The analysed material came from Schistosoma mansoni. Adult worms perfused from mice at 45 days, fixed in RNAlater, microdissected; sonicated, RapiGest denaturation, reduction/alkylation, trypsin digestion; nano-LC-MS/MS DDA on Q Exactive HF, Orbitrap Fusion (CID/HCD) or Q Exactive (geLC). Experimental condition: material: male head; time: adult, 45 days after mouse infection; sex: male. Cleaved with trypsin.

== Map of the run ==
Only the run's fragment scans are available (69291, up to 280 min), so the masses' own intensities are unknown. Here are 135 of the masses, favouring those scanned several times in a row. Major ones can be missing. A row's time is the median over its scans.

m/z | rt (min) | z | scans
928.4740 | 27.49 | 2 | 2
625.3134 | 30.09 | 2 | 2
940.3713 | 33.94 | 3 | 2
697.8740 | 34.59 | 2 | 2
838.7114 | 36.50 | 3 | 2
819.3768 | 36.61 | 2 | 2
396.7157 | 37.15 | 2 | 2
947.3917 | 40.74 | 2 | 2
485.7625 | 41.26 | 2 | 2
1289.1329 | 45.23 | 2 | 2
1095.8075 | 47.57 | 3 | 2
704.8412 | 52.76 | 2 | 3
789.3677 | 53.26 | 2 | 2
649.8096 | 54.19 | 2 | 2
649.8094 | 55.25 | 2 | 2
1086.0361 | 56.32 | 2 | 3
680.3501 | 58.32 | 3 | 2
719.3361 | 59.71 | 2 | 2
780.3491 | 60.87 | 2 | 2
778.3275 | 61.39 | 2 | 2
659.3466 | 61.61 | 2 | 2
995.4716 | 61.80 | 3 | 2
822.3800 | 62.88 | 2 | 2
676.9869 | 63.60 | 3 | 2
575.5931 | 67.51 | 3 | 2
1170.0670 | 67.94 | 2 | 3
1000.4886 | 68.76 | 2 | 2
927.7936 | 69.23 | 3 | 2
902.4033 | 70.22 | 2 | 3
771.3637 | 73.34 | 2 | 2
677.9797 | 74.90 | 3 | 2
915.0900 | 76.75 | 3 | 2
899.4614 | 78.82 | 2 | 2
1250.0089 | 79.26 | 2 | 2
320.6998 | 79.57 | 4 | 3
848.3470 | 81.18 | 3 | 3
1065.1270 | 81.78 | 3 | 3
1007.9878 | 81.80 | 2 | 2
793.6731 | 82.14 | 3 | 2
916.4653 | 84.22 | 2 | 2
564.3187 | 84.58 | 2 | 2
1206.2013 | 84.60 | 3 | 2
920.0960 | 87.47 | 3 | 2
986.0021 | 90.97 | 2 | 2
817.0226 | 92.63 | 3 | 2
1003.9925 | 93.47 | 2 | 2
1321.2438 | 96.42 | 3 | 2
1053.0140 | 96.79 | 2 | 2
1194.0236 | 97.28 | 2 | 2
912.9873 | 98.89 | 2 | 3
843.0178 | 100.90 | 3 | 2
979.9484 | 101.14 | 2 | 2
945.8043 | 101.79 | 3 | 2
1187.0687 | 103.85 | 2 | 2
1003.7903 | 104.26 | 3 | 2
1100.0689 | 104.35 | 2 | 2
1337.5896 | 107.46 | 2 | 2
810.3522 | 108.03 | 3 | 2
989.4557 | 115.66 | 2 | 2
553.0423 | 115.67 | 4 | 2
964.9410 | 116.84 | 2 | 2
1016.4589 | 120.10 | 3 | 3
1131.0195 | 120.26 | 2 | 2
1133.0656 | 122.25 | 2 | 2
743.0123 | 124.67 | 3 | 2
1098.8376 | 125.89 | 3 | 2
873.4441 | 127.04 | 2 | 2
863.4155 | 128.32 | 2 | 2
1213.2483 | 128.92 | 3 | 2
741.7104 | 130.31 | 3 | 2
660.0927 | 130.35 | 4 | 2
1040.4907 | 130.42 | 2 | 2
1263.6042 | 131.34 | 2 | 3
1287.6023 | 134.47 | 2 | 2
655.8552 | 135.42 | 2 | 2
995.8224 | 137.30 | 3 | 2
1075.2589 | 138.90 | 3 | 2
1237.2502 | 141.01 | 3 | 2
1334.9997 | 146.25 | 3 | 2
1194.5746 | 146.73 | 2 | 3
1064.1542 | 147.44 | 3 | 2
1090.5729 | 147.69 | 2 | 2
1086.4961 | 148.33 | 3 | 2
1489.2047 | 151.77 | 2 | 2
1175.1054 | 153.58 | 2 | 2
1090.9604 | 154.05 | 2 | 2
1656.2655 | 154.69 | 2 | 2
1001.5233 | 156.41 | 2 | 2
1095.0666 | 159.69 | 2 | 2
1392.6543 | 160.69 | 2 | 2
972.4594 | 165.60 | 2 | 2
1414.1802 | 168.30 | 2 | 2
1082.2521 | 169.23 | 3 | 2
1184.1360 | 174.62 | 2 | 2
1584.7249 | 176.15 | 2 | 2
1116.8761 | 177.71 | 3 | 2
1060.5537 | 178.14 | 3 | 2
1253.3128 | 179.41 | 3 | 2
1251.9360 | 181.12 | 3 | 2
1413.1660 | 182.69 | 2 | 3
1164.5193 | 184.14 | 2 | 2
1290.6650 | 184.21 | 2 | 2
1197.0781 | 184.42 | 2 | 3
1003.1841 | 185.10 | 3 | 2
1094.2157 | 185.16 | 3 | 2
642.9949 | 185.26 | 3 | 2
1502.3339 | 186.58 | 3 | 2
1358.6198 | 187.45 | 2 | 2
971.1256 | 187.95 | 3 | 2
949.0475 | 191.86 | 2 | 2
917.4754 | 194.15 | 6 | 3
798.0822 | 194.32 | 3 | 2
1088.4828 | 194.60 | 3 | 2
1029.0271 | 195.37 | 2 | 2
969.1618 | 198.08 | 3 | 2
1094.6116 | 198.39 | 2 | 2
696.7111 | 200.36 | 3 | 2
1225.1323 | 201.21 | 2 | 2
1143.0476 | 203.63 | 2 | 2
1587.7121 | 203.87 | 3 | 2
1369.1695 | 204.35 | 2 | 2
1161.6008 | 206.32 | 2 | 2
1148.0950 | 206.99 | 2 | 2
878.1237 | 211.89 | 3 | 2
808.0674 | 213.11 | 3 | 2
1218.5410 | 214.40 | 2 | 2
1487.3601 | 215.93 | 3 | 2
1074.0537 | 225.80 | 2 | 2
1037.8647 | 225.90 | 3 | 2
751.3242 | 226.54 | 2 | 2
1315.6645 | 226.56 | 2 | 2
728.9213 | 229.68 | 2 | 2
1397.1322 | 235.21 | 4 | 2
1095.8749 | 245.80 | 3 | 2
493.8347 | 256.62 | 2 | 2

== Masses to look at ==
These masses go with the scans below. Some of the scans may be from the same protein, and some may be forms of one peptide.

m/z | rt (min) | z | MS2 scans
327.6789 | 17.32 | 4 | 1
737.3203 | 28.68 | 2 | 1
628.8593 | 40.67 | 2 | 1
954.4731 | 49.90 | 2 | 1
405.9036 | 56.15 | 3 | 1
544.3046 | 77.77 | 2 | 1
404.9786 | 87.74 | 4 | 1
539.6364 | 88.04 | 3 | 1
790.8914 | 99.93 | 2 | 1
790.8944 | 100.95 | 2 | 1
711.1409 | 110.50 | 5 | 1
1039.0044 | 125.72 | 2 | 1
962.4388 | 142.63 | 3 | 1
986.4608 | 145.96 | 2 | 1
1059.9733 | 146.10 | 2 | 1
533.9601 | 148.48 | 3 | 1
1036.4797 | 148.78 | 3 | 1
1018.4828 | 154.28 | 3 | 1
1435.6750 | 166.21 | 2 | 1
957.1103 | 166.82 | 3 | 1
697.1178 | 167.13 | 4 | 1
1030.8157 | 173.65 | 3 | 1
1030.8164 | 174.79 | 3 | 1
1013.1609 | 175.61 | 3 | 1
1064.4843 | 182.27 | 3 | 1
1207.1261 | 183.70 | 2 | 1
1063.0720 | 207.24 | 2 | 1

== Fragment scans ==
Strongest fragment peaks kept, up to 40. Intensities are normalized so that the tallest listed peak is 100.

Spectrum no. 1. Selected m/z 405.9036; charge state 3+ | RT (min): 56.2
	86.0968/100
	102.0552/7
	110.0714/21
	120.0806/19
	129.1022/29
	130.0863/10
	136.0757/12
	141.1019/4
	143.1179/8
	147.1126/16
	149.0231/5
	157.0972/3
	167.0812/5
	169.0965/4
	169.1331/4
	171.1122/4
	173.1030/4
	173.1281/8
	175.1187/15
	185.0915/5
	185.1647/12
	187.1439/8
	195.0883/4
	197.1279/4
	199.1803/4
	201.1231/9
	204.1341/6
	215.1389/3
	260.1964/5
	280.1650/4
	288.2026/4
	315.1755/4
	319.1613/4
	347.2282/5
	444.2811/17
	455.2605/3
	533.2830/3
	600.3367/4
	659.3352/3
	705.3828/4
Peak annotations:
86.0968 → imm(L/I)
102.0552 → imm(E)
129.1022 → y1-H2O
130.0863 → y1-NH3
147.1126 → y1
260.1964 → y2
347.2282 → y3
444.2811 → y4
659.3352 → b6
Proposed sequence: KNLSESLPSLK, 0.99

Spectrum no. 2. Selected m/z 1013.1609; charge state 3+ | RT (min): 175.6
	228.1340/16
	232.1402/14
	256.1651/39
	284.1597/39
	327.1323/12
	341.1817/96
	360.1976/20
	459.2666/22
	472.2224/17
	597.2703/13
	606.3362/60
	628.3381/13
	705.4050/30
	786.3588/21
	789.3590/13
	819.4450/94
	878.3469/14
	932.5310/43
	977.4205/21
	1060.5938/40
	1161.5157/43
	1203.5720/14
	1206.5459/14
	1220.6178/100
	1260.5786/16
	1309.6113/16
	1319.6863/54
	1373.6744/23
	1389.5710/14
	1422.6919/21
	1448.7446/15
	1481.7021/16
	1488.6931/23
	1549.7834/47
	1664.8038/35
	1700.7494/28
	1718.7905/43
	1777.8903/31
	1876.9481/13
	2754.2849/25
Peak annotations:
228.1340 → int LN
232.1402 → y2
256.1651 → a3
284.1597 → b3
341.1817 → b4
360.1976 → y3
459.2666 → y4
472.2224 → b5
606.3362 → y5
705.4050 → y6
819.4450 → y7
932.5310 → y8
1060.5938 → y9
1161.5157 → b11
1220.6178 → y10
1260.5786 → b12
1319.6863 → y11
1373.6744 → b13
1448.7446 → y12
1488.6931 → b14
1549.7834 → y13
1664.8038 → y14
1700.7494 → b16-H2O
1718.7905 → b16
1777.8903 → y15
1876.9481 → y16
2754.2849 → y24
Proposed sequence: (+42.01)-AGIGMANETHHVIDTEVC(+57.02)QLNVFVQGR, 0.99

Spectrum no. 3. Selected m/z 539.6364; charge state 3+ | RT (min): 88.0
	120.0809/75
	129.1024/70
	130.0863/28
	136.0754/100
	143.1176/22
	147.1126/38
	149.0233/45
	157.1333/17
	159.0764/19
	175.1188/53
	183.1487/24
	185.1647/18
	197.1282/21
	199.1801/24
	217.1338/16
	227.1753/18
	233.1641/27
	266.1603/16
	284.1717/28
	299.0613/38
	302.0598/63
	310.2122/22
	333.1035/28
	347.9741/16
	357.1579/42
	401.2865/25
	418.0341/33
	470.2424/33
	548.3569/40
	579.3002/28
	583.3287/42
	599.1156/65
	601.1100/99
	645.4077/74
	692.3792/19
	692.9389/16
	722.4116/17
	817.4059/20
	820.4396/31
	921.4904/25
Peak annotations:
129.1024 → y1-H2O
130.0863 → y1-NH3
147.1126 → y1
266.1603 → y2-H2O
284.1717 → y2
310.2122 → int PVL
357.1579 → b3
470.2424 → b4
579.3002 → y5
583.3287 → b5
692.3792 → y6
820.4396 → y8
921.4904 → y9
Proposed sequence: C(+57.02)PVLLITGALASHHK, 0.99

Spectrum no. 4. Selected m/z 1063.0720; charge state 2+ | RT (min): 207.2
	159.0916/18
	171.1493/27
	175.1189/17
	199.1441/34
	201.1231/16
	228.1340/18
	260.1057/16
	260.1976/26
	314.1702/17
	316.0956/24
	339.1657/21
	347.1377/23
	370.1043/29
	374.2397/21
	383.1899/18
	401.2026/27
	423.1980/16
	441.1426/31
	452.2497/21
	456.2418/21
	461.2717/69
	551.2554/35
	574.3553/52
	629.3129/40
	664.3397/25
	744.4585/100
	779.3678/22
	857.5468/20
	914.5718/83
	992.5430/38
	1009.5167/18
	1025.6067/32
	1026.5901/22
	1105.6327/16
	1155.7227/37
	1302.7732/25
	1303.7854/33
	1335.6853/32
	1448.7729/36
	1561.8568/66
Peak annotations:
171.1493 → a2
199.1441 → b2
201.1231 → int LS
228.1340 → int NL
260.1057 → int MQ
260.1976 → y2
314.1702 → b3
347.1377 → int SMQ
374.2397 → y3
383.1899 → b4-H2O
401.2026 → b4
461.2717 → y4
574.3553 → y5
744.4585 → y7
857.5468 → y8
914.5718 → y9
1025.6067 → y10-NH3
1155.7227 → y11
1302.7732 → y12
1303.7854 → y12 isotope
Proposed sequence: VVDSMQYFLQGIGLLSNLK, 0.99

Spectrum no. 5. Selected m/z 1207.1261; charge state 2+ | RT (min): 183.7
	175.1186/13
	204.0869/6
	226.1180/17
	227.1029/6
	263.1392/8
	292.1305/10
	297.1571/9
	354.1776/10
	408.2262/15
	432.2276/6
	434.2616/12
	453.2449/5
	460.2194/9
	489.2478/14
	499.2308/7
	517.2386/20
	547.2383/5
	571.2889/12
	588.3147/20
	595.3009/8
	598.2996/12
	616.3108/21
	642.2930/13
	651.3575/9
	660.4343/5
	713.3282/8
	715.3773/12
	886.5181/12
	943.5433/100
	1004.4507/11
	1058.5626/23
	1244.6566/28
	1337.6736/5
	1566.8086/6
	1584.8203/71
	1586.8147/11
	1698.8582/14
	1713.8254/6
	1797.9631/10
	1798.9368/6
Peak annotations:
226.1180 → b3
227.1029 → int PE
263.1392 → int YV
292.1305 → int GAY
297.1571 → int PAGA
354.1776 → b5
434.2616 → y4
460.2194 → int PAGAY
489.2478 → a6
499.2308 → b6-H2O
517.2386 → b6
588.3147 → a7
598.2996 → b7-H2O
616.3108 → b7
660.4343 → y6
715.3773 → b8
886.5181 → y8
943.5433 → y9
1058.5626 → y10
1244.6566 → y11
1337.6736 → b14-H2O
1566.8086 → y15-H2O
1584.8203 → y15
1698.8582 → y16
1797.9631 → y17
Proposed sequence: GPAGAYVVNPGSVWN(+0.98)GPELLSSLK, 0.99

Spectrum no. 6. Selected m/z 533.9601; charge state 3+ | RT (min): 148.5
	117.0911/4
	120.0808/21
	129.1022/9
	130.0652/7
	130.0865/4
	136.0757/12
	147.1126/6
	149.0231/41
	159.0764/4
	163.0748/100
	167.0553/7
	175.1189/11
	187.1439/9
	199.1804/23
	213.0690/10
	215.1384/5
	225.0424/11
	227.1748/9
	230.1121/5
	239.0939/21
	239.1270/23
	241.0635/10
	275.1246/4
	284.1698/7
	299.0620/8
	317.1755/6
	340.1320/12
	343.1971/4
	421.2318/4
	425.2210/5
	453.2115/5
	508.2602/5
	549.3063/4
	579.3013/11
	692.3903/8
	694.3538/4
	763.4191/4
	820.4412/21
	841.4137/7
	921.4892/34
Compared with scan 3, this peptide measures about 17.03 Da lighter. Recurring here: scan 3's y1, y2, y5, y6, y8 and y9. Moved by the same mass: scan 3's b3 to 340.1320, b4 to 453.2115.
Peak annotations:
129.1022 → y1-H2O
130.0865 → y1-NH3
147.1126 → y1
213.0690 → a2
230.1121 → int TGA
241.0635 → b2
284.1698 → y2
340.1320 → b3
343.1971 → int ITGA
421.2318 → y3
425.2210 → a4
453.2115 → b4
508.2602 → y4
579.3013 → y5
692.3903 → y6
763.4191 → y7
820.4412 → y8
921.4892 → y9
Proposed sequence: C(+39.99)PVLLITGALASHHK, 0.75

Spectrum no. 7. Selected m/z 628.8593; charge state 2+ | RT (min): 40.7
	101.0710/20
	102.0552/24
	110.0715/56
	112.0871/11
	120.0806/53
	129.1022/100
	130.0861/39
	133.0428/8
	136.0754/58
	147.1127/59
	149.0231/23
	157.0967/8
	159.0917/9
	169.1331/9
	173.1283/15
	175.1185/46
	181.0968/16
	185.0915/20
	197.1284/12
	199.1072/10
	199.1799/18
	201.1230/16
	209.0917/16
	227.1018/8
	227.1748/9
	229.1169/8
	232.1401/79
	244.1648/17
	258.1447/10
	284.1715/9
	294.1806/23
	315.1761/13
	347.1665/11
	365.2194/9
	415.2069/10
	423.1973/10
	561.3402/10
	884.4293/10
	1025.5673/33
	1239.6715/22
Peak annotations:
101.0710 → imm(Q)
112.0871 → imm(R-NH3)
175.1185 → y1
232.1401 → y2
347.1665 → y3
1025.5673 → b10
Proposed sequence: RGAQVSLVVN(+0.98)GR, 0.30

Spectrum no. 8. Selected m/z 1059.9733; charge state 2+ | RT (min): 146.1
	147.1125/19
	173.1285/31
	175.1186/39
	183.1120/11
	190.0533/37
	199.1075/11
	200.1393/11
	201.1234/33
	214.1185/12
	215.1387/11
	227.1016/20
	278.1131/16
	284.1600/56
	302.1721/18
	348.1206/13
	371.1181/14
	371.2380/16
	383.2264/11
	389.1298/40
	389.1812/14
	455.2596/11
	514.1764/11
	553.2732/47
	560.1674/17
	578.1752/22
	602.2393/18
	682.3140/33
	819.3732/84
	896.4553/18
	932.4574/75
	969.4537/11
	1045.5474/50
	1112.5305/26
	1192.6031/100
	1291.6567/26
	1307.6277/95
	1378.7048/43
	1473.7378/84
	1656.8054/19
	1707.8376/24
Peak annotations:
175.1186 → y1
190.0533 → b1
348.1206 → b3
389.1298 → int GTDD
514.1764 → b5-CH4SO
553.2732 → y5
560.1674 → b5-H2O
578.1752 → b5
682.3140 → y6
819.3732 → y7
932.4574 → y8
1045.5474 → y9
1192.6031 → y10
1291.6567 → y11
1378.7048 → y12
1656.8054 → y14
Proposed sequence: (+42.01)-M(+15.99)GTDDYSVFLLHEGSYAR, 0.99

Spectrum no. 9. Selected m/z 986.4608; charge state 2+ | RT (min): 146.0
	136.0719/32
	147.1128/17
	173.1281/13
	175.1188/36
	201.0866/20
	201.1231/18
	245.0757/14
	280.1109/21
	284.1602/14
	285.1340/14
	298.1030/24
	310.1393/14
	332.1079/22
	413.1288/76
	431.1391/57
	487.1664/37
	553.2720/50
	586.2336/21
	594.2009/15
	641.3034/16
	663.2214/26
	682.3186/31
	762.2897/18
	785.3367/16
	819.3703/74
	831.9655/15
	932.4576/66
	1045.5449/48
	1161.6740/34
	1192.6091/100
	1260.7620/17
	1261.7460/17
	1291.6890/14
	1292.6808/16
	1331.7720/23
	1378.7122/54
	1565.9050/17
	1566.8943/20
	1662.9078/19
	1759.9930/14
Against scan 8, the neutral mass is about 147.03 Da lighter. The peaks in common include that scan's y1, y5, y6, y7, y8, y9, y10 and y12. Moved by the same mass: that scan's b5 to 431.1391 (b4 here).
Peak annotations:
175.1188 → y1
201.0866 → b2
298.1030 → b3-H2O
332.1079 → int TDD
413.1288 → b4-H2O
431.1391 → b4
553.2720 → y5
594.2009 → b5
663.2214 → b6-H2O
682.3186 → y6
762.2897 → b7-H2O
819.3703 → y7
932.4576 → y8
1045.5449 → y9
1192.6091 → y10
1291.6890 → y11
1378.7122 → y12
Proposed sequence: (+42.01)-GTDDYSVFLLHEGSYAR, 0.99

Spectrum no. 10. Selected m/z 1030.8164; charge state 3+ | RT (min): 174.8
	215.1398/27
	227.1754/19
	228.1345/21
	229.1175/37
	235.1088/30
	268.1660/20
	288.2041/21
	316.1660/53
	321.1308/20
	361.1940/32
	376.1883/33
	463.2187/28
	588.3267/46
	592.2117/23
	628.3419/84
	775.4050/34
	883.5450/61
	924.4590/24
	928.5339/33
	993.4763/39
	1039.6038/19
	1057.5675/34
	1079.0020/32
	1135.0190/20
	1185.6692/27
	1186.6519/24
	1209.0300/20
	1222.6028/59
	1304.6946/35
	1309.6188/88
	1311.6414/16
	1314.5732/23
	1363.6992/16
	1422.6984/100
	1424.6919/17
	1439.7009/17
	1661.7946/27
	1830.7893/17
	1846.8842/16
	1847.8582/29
Peak annotations:
316.1660 → b3-H2O
361.1940 → y2
463.2187 → int SFLD
588.3267 → y4
928.5339 → y7
1057.5675 → y8
1185.6692 → y9
1661.7946 → y13
1847.8582 → y15
Proposed sequence: VSFLDIMEGNHGESNC(+57.02)DKENLINIWR, 0.90

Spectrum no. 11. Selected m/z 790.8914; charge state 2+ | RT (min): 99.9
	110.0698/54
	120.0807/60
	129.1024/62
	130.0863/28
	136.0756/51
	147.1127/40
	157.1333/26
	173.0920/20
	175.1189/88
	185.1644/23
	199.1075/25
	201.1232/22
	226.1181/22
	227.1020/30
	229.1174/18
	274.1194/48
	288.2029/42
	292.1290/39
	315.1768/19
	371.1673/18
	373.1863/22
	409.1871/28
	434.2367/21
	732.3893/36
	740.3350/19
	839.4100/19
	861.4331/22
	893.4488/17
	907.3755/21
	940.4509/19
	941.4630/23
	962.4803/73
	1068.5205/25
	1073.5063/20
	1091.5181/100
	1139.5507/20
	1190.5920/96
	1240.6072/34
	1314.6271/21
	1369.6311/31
Peak annotations:
120.0807 → imm(F)
175.1189 → y1
201.1232 → int VE-CO
229.1174 → int VE
274.1194 → b3-H2O
288.2029 → y2
292.1290 → b3
373.1863 → b4-H2O
732.3893 → y6
861.4331 → y7
962.4803 → y8
1073.5063 → y9-H2O
1091.5181 → y9
1190.5920 → y10
Proposed sequence: FGSVVETESEVELR, 0.99

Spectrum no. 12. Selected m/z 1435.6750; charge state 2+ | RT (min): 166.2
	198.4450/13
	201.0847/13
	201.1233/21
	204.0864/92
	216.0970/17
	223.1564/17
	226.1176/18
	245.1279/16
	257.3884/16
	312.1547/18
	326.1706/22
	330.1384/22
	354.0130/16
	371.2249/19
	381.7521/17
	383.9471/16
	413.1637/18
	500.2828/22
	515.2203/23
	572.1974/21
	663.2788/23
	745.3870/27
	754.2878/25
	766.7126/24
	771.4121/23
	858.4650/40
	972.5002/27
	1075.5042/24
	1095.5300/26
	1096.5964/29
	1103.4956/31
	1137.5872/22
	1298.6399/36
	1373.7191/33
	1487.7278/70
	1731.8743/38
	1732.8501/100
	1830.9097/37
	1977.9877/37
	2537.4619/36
Peak annotations:
330.1384 → int SGGQ
500.2828 → int LTER
572.1974 → b7-NH3
745.3870 → y6
858.4650 → y7
1487.7278 → y13
1731.8743 → y15
1830.9097 → y16
1977.9877 → y17
Proposed sequence: DSGGQSGSSEFVMIDDVSNVLTERPDK at M+1, 0.55

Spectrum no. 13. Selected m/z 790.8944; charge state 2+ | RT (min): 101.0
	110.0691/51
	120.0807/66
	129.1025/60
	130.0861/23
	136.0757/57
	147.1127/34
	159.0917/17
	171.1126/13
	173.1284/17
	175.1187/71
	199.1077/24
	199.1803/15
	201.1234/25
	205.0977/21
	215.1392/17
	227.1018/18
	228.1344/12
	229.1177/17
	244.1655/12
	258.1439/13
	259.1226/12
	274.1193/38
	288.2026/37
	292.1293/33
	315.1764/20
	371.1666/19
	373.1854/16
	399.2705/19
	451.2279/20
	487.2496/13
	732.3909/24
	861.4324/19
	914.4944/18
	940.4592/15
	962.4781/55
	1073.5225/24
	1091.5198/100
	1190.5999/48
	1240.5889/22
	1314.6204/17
Same precursor as scan 11. Recurring here: that scan's b3, y1, y2, y6, y7, y8, y9 and y10.
Peak annotations:
120.0807 → imm(F)
175.1187 → y1
201.1234 → int VE-CO
205.0977 → b2
229.1177 → int VE
274.1193 → b3-H2O
288.2026 → y2
292.1293 → b3
373.1854 → b4-H2O
732.3909 → y6
861.4324 → y7
962.4781 → y8
1073.5225 → y9-H2O
1091.5198 → y9
1190.5999 → y10
Proposed sequence: FGSVVETESEVELR, 0.99

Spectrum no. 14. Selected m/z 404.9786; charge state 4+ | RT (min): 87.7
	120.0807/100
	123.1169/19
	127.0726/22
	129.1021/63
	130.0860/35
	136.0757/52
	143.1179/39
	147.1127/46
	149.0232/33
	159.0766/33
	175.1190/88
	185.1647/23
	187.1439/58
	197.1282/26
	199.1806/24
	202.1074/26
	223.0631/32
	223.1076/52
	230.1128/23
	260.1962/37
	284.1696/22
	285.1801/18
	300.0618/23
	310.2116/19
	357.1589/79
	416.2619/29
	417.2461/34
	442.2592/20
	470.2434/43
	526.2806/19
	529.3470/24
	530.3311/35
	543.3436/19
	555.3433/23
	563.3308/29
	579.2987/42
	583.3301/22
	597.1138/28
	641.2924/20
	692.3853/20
The same neutral mass as scan 3, in a different charge state and at about the same time. The peaks in common include scan 3's b3, b4, b5, y1, y2, y5 and y6.
Peak annotations:
129.1021 → y1-H2O
130.0860 → y1-NH3
147.1127 → y1
230.1128 → int TGA
284.1696 → y2
310.2116 → int PVL
357.1589 → b3
470.2434 → b4
579.2987 → y5
583.3301 → b5
692.3853 → y6
Proposed sequence: C(+57.02)PVLLITGALASHHK, 0.99

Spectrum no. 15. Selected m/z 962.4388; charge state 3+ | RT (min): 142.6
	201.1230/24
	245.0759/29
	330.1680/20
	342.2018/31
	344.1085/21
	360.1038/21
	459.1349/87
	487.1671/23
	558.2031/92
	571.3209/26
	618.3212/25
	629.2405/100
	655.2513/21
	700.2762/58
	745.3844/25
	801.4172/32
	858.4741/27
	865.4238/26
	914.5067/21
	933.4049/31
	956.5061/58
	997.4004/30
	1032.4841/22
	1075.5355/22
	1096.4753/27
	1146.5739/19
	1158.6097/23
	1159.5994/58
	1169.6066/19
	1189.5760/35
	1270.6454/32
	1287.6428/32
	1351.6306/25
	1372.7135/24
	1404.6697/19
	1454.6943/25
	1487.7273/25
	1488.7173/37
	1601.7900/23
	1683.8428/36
Peak annotations:
745.3844 → y6
858.4741 → y7
865.4238 → y15-H2O²⁺
1158.6097 → y10
1372.7135 → y12
1487.7273 → y13
Proposed sequence: DSGGQSGSSEFVM(+15.99)IDDVSNVLTERPDK, 0.60

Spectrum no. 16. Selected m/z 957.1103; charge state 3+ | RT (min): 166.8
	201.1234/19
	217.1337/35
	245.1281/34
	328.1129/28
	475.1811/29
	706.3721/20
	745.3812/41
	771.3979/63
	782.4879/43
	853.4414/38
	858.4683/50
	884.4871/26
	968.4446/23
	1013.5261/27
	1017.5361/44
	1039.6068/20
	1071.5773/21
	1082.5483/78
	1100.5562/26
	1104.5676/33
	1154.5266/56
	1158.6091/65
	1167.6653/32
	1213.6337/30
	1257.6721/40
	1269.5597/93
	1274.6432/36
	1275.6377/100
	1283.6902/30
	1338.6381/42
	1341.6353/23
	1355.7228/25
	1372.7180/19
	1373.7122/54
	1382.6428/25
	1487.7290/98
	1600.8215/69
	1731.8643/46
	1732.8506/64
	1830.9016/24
Peak annotations:
475.1811 → int MIDD
745.3812 → y6
858.4683 → y7
1071.5773 → y9
1158.6091 → y10
1257.6721 → y11
1372.7180 → y12
1487.7290 → y13
1600.8215 → y14
1731.8643 → y15
1830.9016 → y16
Proposed sequence: DSGGQSGSSEFVMIDDVSNVLTERPDK, 0.90

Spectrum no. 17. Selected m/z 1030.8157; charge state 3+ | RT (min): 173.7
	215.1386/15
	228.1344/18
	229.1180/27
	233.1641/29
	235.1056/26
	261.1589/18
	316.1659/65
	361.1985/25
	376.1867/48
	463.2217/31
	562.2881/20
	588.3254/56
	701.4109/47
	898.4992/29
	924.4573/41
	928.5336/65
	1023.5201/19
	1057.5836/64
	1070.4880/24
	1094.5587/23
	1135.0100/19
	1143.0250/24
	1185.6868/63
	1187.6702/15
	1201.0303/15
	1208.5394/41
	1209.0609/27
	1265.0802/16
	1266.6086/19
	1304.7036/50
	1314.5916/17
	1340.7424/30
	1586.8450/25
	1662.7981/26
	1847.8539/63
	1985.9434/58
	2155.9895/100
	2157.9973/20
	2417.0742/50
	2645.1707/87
Same precursor as scan 10. The peaks in common include scan 10's y2, y4, y7, y8, y9 and y15.
Peak annotations:
228.1344 → int NL
229.1180 → int LD
233.1641 → int FL-CO
235.1056 → int SF
261.1589 → int FL
316.1659 → b3-H2O
361.1985 → y2
376.1867 → int FLD
463.2217 → int SFLD
562.2881 → b5
588.3254 → y4
701.4109 → y5
928.5336 → y7
1057.5836 → y8
1143.0250 → y19²⁺
1185.6868 → y9
1208.5394 → y20²⁺
1265.0802 → y21²⁺
1847.8539 → y15
2155.9895 → y18
Proposed sequence: VSFLDIMEGNHGESNC(+57.02)DKENLINIWR, 0.90

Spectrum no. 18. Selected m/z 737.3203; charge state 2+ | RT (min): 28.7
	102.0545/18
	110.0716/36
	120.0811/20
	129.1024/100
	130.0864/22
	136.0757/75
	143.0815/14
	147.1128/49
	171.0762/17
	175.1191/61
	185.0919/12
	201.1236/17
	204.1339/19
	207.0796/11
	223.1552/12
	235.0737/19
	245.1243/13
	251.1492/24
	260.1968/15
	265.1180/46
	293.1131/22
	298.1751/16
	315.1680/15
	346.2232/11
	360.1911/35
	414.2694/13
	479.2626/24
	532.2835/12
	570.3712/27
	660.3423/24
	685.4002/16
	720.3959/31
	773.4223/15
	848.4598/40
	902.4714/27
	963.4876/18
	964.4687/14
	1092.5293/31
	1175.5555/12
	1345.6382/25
Peak annotations:
102.0545 → imm(E)
129.1024 → y1-H2O
130.0864 → y1-NH3
136.0757 → imm(Y)
147.1128 → y1
171.0762 → b2-CH4SO
204.1339 → y2
207.0796 → a2
235.0737 → b2
414.2694 → y4
570.3712 → y5
685.4002 → y6
848.4598 → y7
963.4876 → y8
1092.5293 → y9
Proposed sequence: M(+15.99)SM(+15.99)EDYDRPLGK, 0.99

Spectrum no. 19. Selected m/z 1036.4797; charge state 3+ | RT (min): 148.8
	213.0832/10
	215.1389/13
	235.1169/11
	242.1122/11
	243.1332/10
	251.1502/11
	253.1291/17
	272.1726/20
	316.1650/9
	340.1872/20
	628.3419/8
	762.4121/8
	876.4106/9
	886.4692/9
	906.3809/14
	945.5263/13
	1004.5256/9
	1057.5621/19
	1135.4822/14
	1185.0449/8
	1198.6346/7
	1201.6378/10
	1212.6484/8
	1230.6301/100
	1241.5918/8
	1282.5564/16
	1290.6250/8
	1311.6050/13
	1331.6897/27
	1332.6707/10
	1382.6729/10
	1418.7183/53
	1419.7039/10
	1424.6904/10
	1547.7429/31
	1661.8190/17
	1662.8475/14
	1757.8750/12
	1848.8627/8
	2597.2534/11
Peak annotations:
316.1650 → b3-H2O
1057.5621 → y8
1848.8627 → y15
Proposed sequence: VSFLDIM(+15.99)EGNHGESN(+0.98)C(+57.02)DKENLINIWR, 0.20 / VSFLDIM(+15.99)EGNHGESNC(+57.02)DKENLINIWR at M+1, 0.20 / VSFLDIM(+15.99)EGN(+0.98)HGESNC(+57.02)DKENLINIWR, 0.15
Deamidation and a 13C precursor both add about 1 Da.

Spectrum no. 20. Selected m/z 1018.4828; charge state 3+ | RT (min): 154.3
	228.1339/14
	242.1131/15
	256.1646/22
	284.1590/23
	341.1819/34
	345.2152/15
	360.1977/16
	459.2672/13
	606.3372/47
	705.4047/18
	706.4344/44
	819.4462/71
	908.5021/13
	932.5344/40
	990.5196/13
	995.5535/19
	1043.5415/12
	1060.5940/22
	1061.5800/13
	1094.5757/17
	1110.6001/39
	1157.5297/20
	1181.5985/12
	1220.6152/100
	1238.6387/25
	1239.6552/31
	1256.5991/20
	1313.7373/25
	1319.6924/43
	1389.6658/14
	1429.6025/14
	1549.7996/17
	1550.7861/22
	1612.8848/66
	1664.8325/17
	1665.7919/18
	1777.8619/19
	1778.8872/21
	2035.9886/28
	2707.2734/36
Relative to scan 2, this peptide measures about 15.97 Da heavier. Recurring here: scan 2's y7, y8, y9, y10, y11, y13, y14 and y15. Shifted by that mass: scan 2's b13 to 1389.6658.
Peak annotations:
228.1339 → int LN
256.1646 → a3
284.1590 → b3
341.1819 → b4
360.1977 → y3
459.2672 → y4
606.3372 → y5
705.4047 → y6
819.4462 → y7
932.5344 → y8
1060.5940 → y9
1220.6152 → y10
1319.6924 → y11
1389.6658 → b13
1549.7996 → y13
1664.8325 → y14
1777.8619 → y15
Proposed sequence: (+42.01)-AGIGM(+15.99)ANETHHVIDTEVC(+57.02)QLNVFVQGR, 0.90

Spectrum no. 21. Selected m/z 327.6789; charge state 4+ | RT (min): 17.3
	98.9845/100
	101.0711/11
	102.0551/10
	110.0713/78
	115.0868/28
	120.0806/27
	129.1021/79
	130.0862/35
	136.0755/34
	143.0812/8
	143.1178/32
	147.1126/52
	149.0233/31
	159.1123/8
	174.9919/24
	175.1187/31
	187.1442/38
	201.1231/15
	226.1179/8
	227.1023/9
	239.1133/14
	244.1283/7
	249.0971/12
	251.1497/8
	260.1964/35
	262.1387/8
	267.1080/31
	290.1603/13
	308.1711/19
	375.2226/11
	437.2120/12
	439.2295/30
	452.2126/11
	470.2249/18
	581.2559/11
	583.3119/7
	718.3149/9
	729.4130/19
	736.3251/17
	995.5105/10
Peak annotations:
102.0551 → imm(E)
110.0713 → imm(H)
115.0868 → a2
129.1021 → y1-H2O
130.0862 → y1-NH3
143.0812 → b2
147.1126 → y1
260.1964 → y2
308.1711 → y5-NH3²⁺
375.2226 → y3
437.2120 → int GIHE
470.2249 → int PEKD
583.3119 → y10²⁺
729.4130 → y6
995.5105 → y8
Proposed sequence: AAGIHEPEKDIK, 0.99

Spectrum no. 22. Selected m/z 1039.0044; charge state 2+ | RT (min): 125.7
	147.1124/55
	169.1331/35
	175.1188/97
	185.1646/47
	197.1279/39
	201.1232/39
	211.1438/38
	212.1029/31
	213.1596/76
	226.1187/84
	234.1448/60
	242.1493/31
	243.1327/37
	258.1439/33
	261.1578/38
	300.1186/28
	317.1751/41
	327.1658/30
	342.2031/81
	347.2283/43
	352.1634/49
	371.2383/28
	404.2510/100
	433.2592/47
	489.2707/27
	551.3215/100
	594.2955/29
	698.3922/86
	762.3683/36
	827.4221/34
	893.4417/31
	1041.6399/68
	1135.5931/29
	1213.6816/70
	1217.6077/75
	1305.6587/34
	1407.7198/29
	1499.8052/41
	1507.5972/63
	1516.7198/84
Peak annotations:
147.1124 → y1
347.2283 → y3
893.4417 → y8
1217.6077 → y11
1516.7198 → y14
Proposed sequence: FPQTSPDSPNLGSLC(+57.02)ESLK, 0.90

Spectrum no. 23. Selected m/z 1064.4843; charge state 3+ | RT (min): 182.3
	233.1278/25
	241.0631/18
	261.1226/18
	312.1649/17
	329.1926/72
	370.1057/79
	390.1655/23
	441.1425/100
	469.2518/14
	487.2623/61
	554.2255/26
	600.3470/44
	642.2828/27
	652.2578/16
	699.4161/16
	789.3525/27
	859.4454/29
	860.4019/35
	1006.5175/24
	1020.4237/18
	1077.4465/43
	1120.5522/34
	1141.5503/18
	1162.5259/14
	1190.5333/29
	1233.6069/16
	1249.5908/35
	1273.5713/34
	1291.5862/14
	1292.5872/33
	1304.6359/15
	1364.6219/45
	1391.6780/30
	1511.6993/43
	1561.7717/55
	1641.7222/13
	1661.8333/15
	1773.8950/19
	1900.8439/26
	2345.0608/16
Peak annotations:
233.1278 → int PY-CO
261.1226 → int PY
312.1649 → y3-NH3
329.1926 → y3
390.1655 → int PYE
469.2518 → y5-H2O
487.2623 → y5
600.3470 → y6
642.2828 → b5
652.2578 → int PYEFD
699.4161 → y7
789.3525 → b6
859.4454 → y8
860.4019 → b7
1006.5175 → y9
1020.4237 → b8
1077.4465 → b9
1120.5522 → y10
1190.5333 → b10
1249.5908 → y11
1273.5713 → b11-H2O
1291.5862 → b11
1364.6219 → y12
1511.6993 → y13
1900.8439 → y16
Proposed sequence: FLEHDFAC(+57.02)GITPYEFDENFC(+57.02)VIGTPGR, 0.99

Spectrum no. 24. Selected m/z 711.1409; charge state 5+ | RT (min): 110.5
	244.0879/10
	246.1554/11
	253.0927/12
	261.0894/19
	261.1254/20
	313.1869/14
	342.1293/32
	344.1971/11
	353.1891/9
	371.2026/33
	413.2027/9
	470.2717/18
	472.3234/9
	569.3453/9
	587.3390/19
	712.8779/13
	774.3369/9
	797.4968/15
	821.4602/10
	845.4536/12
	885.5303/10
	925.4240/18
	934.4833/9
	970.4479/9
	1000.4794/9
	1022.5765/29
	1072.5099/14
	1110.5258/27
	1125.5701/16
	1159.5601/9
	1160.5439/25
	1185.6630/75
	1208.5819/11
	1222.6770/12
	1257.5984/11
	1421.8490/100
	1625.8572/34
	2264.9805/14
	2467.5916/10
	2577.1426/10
Peak annotations:
261.1254 → b2
353.1891 → y3-H2O
371.2026 → y3
470.2717 → y4
569.3453 → y5
845.4536 → y7
Proposed sequence: IM(+15.99)PSKPVFLTC(+57.02)HDLGC(+57.02)NHYQYEEFVVHSK, 0.60

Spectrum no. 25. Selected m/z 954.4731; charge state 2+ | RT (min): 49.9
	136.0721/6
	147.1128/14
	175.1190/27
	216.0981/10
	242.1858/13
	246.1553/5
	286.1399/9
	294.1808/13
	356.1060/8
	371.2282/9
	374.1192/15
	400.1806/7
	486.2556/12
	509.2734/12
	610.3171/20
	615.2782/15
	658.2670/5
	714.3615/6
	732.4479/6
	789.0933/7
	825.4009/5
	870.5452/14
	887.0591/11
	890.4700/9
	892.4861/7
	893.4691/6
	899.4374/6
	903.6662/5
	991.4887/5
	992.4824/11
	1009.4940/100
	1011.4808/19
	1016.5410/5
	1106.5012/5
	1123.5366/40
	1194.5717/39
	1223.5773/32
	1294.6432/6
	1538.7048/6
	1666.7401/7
Peak annotations:
147.1128 → y1
216.0981 → int SQ
242.1858 → b2
294.1808 → y2
356.1060 → int EDE-H2O
371.2282 → b3
374.1192 → int EDE
400.1806 → int PSSQ
486.2556 → b4
509.2734 → y4
610.3171 → y5
714.3615 → b6
825.4009 → y7
899.4374 → b8
991.4887 → y9-H2O
1009.4940 → y9
1106.5012 → y10-NH3
1123.5366 → y10
1194.5717 → y11
1666.7401 → y15
Proposed sequence: LKEDEVANPSSQTNTFK, 0.99

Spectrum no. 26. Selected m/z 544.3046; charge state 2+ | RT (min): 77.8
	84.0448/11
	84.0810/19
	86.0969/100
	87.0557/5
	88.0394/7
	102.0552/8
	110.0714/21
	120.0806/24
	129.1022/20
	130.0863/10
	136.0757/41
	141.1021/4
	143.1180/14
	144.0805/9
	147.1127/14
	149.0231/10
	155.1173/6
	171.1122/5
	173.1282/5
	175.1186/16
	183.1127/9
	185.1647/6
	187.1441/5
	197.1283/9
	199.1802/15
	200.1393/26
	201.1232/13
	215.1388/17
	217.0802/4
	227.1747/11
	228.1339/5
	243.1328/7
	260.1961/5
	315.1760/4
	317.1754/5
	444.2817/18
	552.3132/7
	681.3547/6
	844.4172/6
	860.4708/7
Compared with scan 1, the neutral mass is about 128.09 Da lighter. The peaks in common include that scan's y1, y2 and y4.
Peak annotations:
84.0448 → imm(E-H2O)
84.0810 → imm(K-NH3)
86.0969 → imm(L/I)
87.0557 → a1
102.0552 → imm(E)
129.1022 → y1-H2O
130.0863 → y1-NH3
147.1127 → y1
200.1393 → a2
228.1339 → b2
260.1961 → y2
444.2817 → y4
860.4708 → y8
Proposed sequence: NLSESLPSLK, 0.90

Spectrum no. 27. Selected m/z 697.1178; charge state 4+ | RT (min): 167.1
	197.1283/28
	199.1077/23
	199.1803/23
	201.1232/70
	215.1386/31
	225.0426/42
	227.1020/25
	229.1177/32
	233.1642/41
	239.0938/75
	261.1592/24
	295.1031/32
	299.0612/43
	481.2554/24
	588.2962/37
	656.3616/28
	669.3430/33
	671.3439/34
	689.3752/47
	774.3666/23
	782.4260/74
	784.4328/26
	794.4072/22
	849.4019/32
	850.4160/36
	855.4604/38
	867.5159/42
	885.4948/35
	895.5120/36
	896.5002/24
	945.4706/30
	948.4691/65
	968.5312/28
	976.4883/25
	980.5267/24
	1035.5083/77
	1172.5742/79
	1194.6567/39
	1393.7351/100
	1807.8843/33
Peak annotations:
656.3616 → b6
689.3752 → y6
849.4019 → y7
948.4691 → y8
1035.5083 → y9
1172.5742 → y10
Proposed sequence: TEKPVTPLLFLTC(+57.02)LHSVC(+57.02)PQFAAR, 0.90

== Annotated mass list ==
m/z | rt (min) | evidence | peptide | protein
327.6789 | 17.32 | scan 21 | AAGIHEPEKDIK | Metallo-beta-lactamase domain-containing protein 1 (A0A5K4F0M2)
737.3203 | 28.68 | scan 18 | M(+15.99)SM(+15.99)EDYDRPLGK | Ndr family, putative (A0A3Q0KBB7)
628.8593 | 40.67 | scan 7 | RGAQVSLVVN(+0.98)GR (only a guess) | Metallo-beta-lactamase domain-containing protein 1 (A0A5K4F0M2), if the peptide is right
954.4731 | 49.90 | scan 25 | LKEDEVANPSSQTNTFK | Ubiquitin carboxyl-terminal hydrolase (A0A3Q0KII8)
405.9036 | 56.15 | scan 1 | KNLSESLPSLK | Ndr family, putative (A0A3Q0KBB7)
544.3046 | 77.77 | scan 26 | NLSESLPSLK | Ndr family, putative (A0A3Q0KBB7)
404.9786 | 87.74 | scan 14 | C(+57.02)PVLLITGALASHHK | Ndr family, putative (A0A3Q0KBB7)
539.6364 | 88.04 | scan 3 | C(+57.02)PVLLITGALASHHK | Ndr family, putative (A0A3Q0KBB7)
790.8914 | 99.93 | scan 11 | FGSVVETESEVELR | Ndr family, putative (A0A3Q0KBB7)
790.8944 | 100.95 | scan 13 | FGSVVETESEVELR | Ndr family, putative (A0A3Q0KBB7)
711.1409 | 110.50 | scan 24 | IM(+15.99)PSKPVFLTC(+57.02)HDLGC(+57.02)NHYQYEEFVVHSK (uncertain) | Ndr family, putative (A0A3Q0KBB7), if the peptide is right
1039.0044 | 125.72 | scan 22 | FPQTSPDSPNLGSLC(+57.02)ESLK | Ubiquitin carboxyl-terminal hydrolase (A0A3Q0KII8)
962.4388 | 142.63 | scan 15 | DSGGQSGSSEFVM(+15.99)IDDVSNVLTERPDK (uncertain) | Ndr family, putative (A0A3Q0KBB7), if the peptide is right
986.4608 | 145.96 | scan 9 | (+42.01)-GTDDYSVFLLHEGSYAR | Metallo-beta-lactamase domain-containing protein 1 (A0A5K4F0M2)
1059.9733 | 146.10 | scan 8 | (+42.01)-M(+15.99)GTDDYSVFLLHEGSYAR | Metallo-beta-lactamase domain-containing protein 1 (A0A5K4F0M2)
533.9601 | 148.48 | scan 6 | C(+39.99)PVLLITGALASHHK (uncertain) | Ndr family, putative (A0A3Q0KBB7), if the peptide is right
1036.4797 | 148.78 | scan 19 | VSFLDIM(+15.99)EGNHGESN(+0.98)C(+57.02)DKENLINIWR (only a guess) | Metallo-beta-lactamase domain-containing protein 1 (A0A5K4F0M2), if the peptide is right
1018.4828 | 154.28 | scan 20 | (+42.01)-AGIGM(+15.99)ANETHHVIDTEVC(+57.02)QLNVFVQGR | Ndr family, putative (A0A3Q0KBB7)
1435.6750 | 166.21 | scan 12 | DSGGQSGSSEFVMIDDVSNVLTERPDK at M+1 (uncertain) | Ndr family, putative (A0A3Q0KBB7), if the peptide is right
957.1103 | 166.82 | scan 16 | DSGGQSGSSEFVMIDDVSNVLTERPDK | Ndr family, putative (A0A3Q0KBB7)
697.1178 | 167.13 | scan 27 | TEKPVTPLLFLTC(+57.02)LHSVC(+57.02)PQFAAR | Ubiquitin carboxyl-terminal hydrolase (A0A3Q0KII8)
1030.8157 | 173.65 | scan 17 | VSFLDIMEGNHGESNC(+57.02)DKENLINIWR | Metallo-beta-lactamase domain-containing protein 1 (A0A5K4F0M2)
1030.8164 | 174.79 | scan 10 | VSFLDIMEGNHGESNC(+57.02)DKENLINIWR | Metallo-beta-lactamase domain-containing protein 1 (A0A5K4F0M2)
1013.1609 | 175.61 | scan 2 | (+42.01)-AGIGMANETHHVIDTEVC(+57.02)QLNVFVQGR | Ndr family, putative (A0A3Q0KBB7)
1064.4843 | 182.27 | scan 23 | FLEHDFAC(+57.02)GITPYEFDENFC(+57.02)VIGTPGR | Metallo-beta-lactamase domain-containing protein 1 (A0A5K4F0M2)
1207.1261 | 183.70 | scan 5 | GPAGAYVVNPGSVWN(+0.98)GPELLSSLK | Metallo-beta-lactamase domain-containing protein 1 (A0A5K4F0M2)
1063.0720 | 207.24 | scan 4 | VVDSMQYFLQGIGLLSNLK | Ndr family, putative (A0A3Q0KBB7)

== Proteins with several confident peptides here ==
- Scans 1, 2, 3, 4, 11, 13, 14, 16, 18, 20 and 26: 8 peptides of Ndr family, putative (A0A3Q0KBB7). These scans cover residues 2-28, 179-192, 222-247, 262-307 and 319-330 of its 347 residues. Scans 6, 12, 15 and 24 may belong here too.
- Scans 5, 8, 9, 10, 17, 21 and 23: 6 peptides of Metallo-beta-lactamase domain-containing protein 1 (A0A5K4F0M2). These scans cover residues 1-18, 34-69, 106-132 and 175-200 of its 236 residues. Scans 7 and 19 may belong here too.
- Scans 22, 25 and 27: 3 peptides of Ubiquitin carboxyl-terminal hydrolase (A0A3Q0KII8). These scans cover residues 136-154, 163-186 and 384-400 of its 513 residues.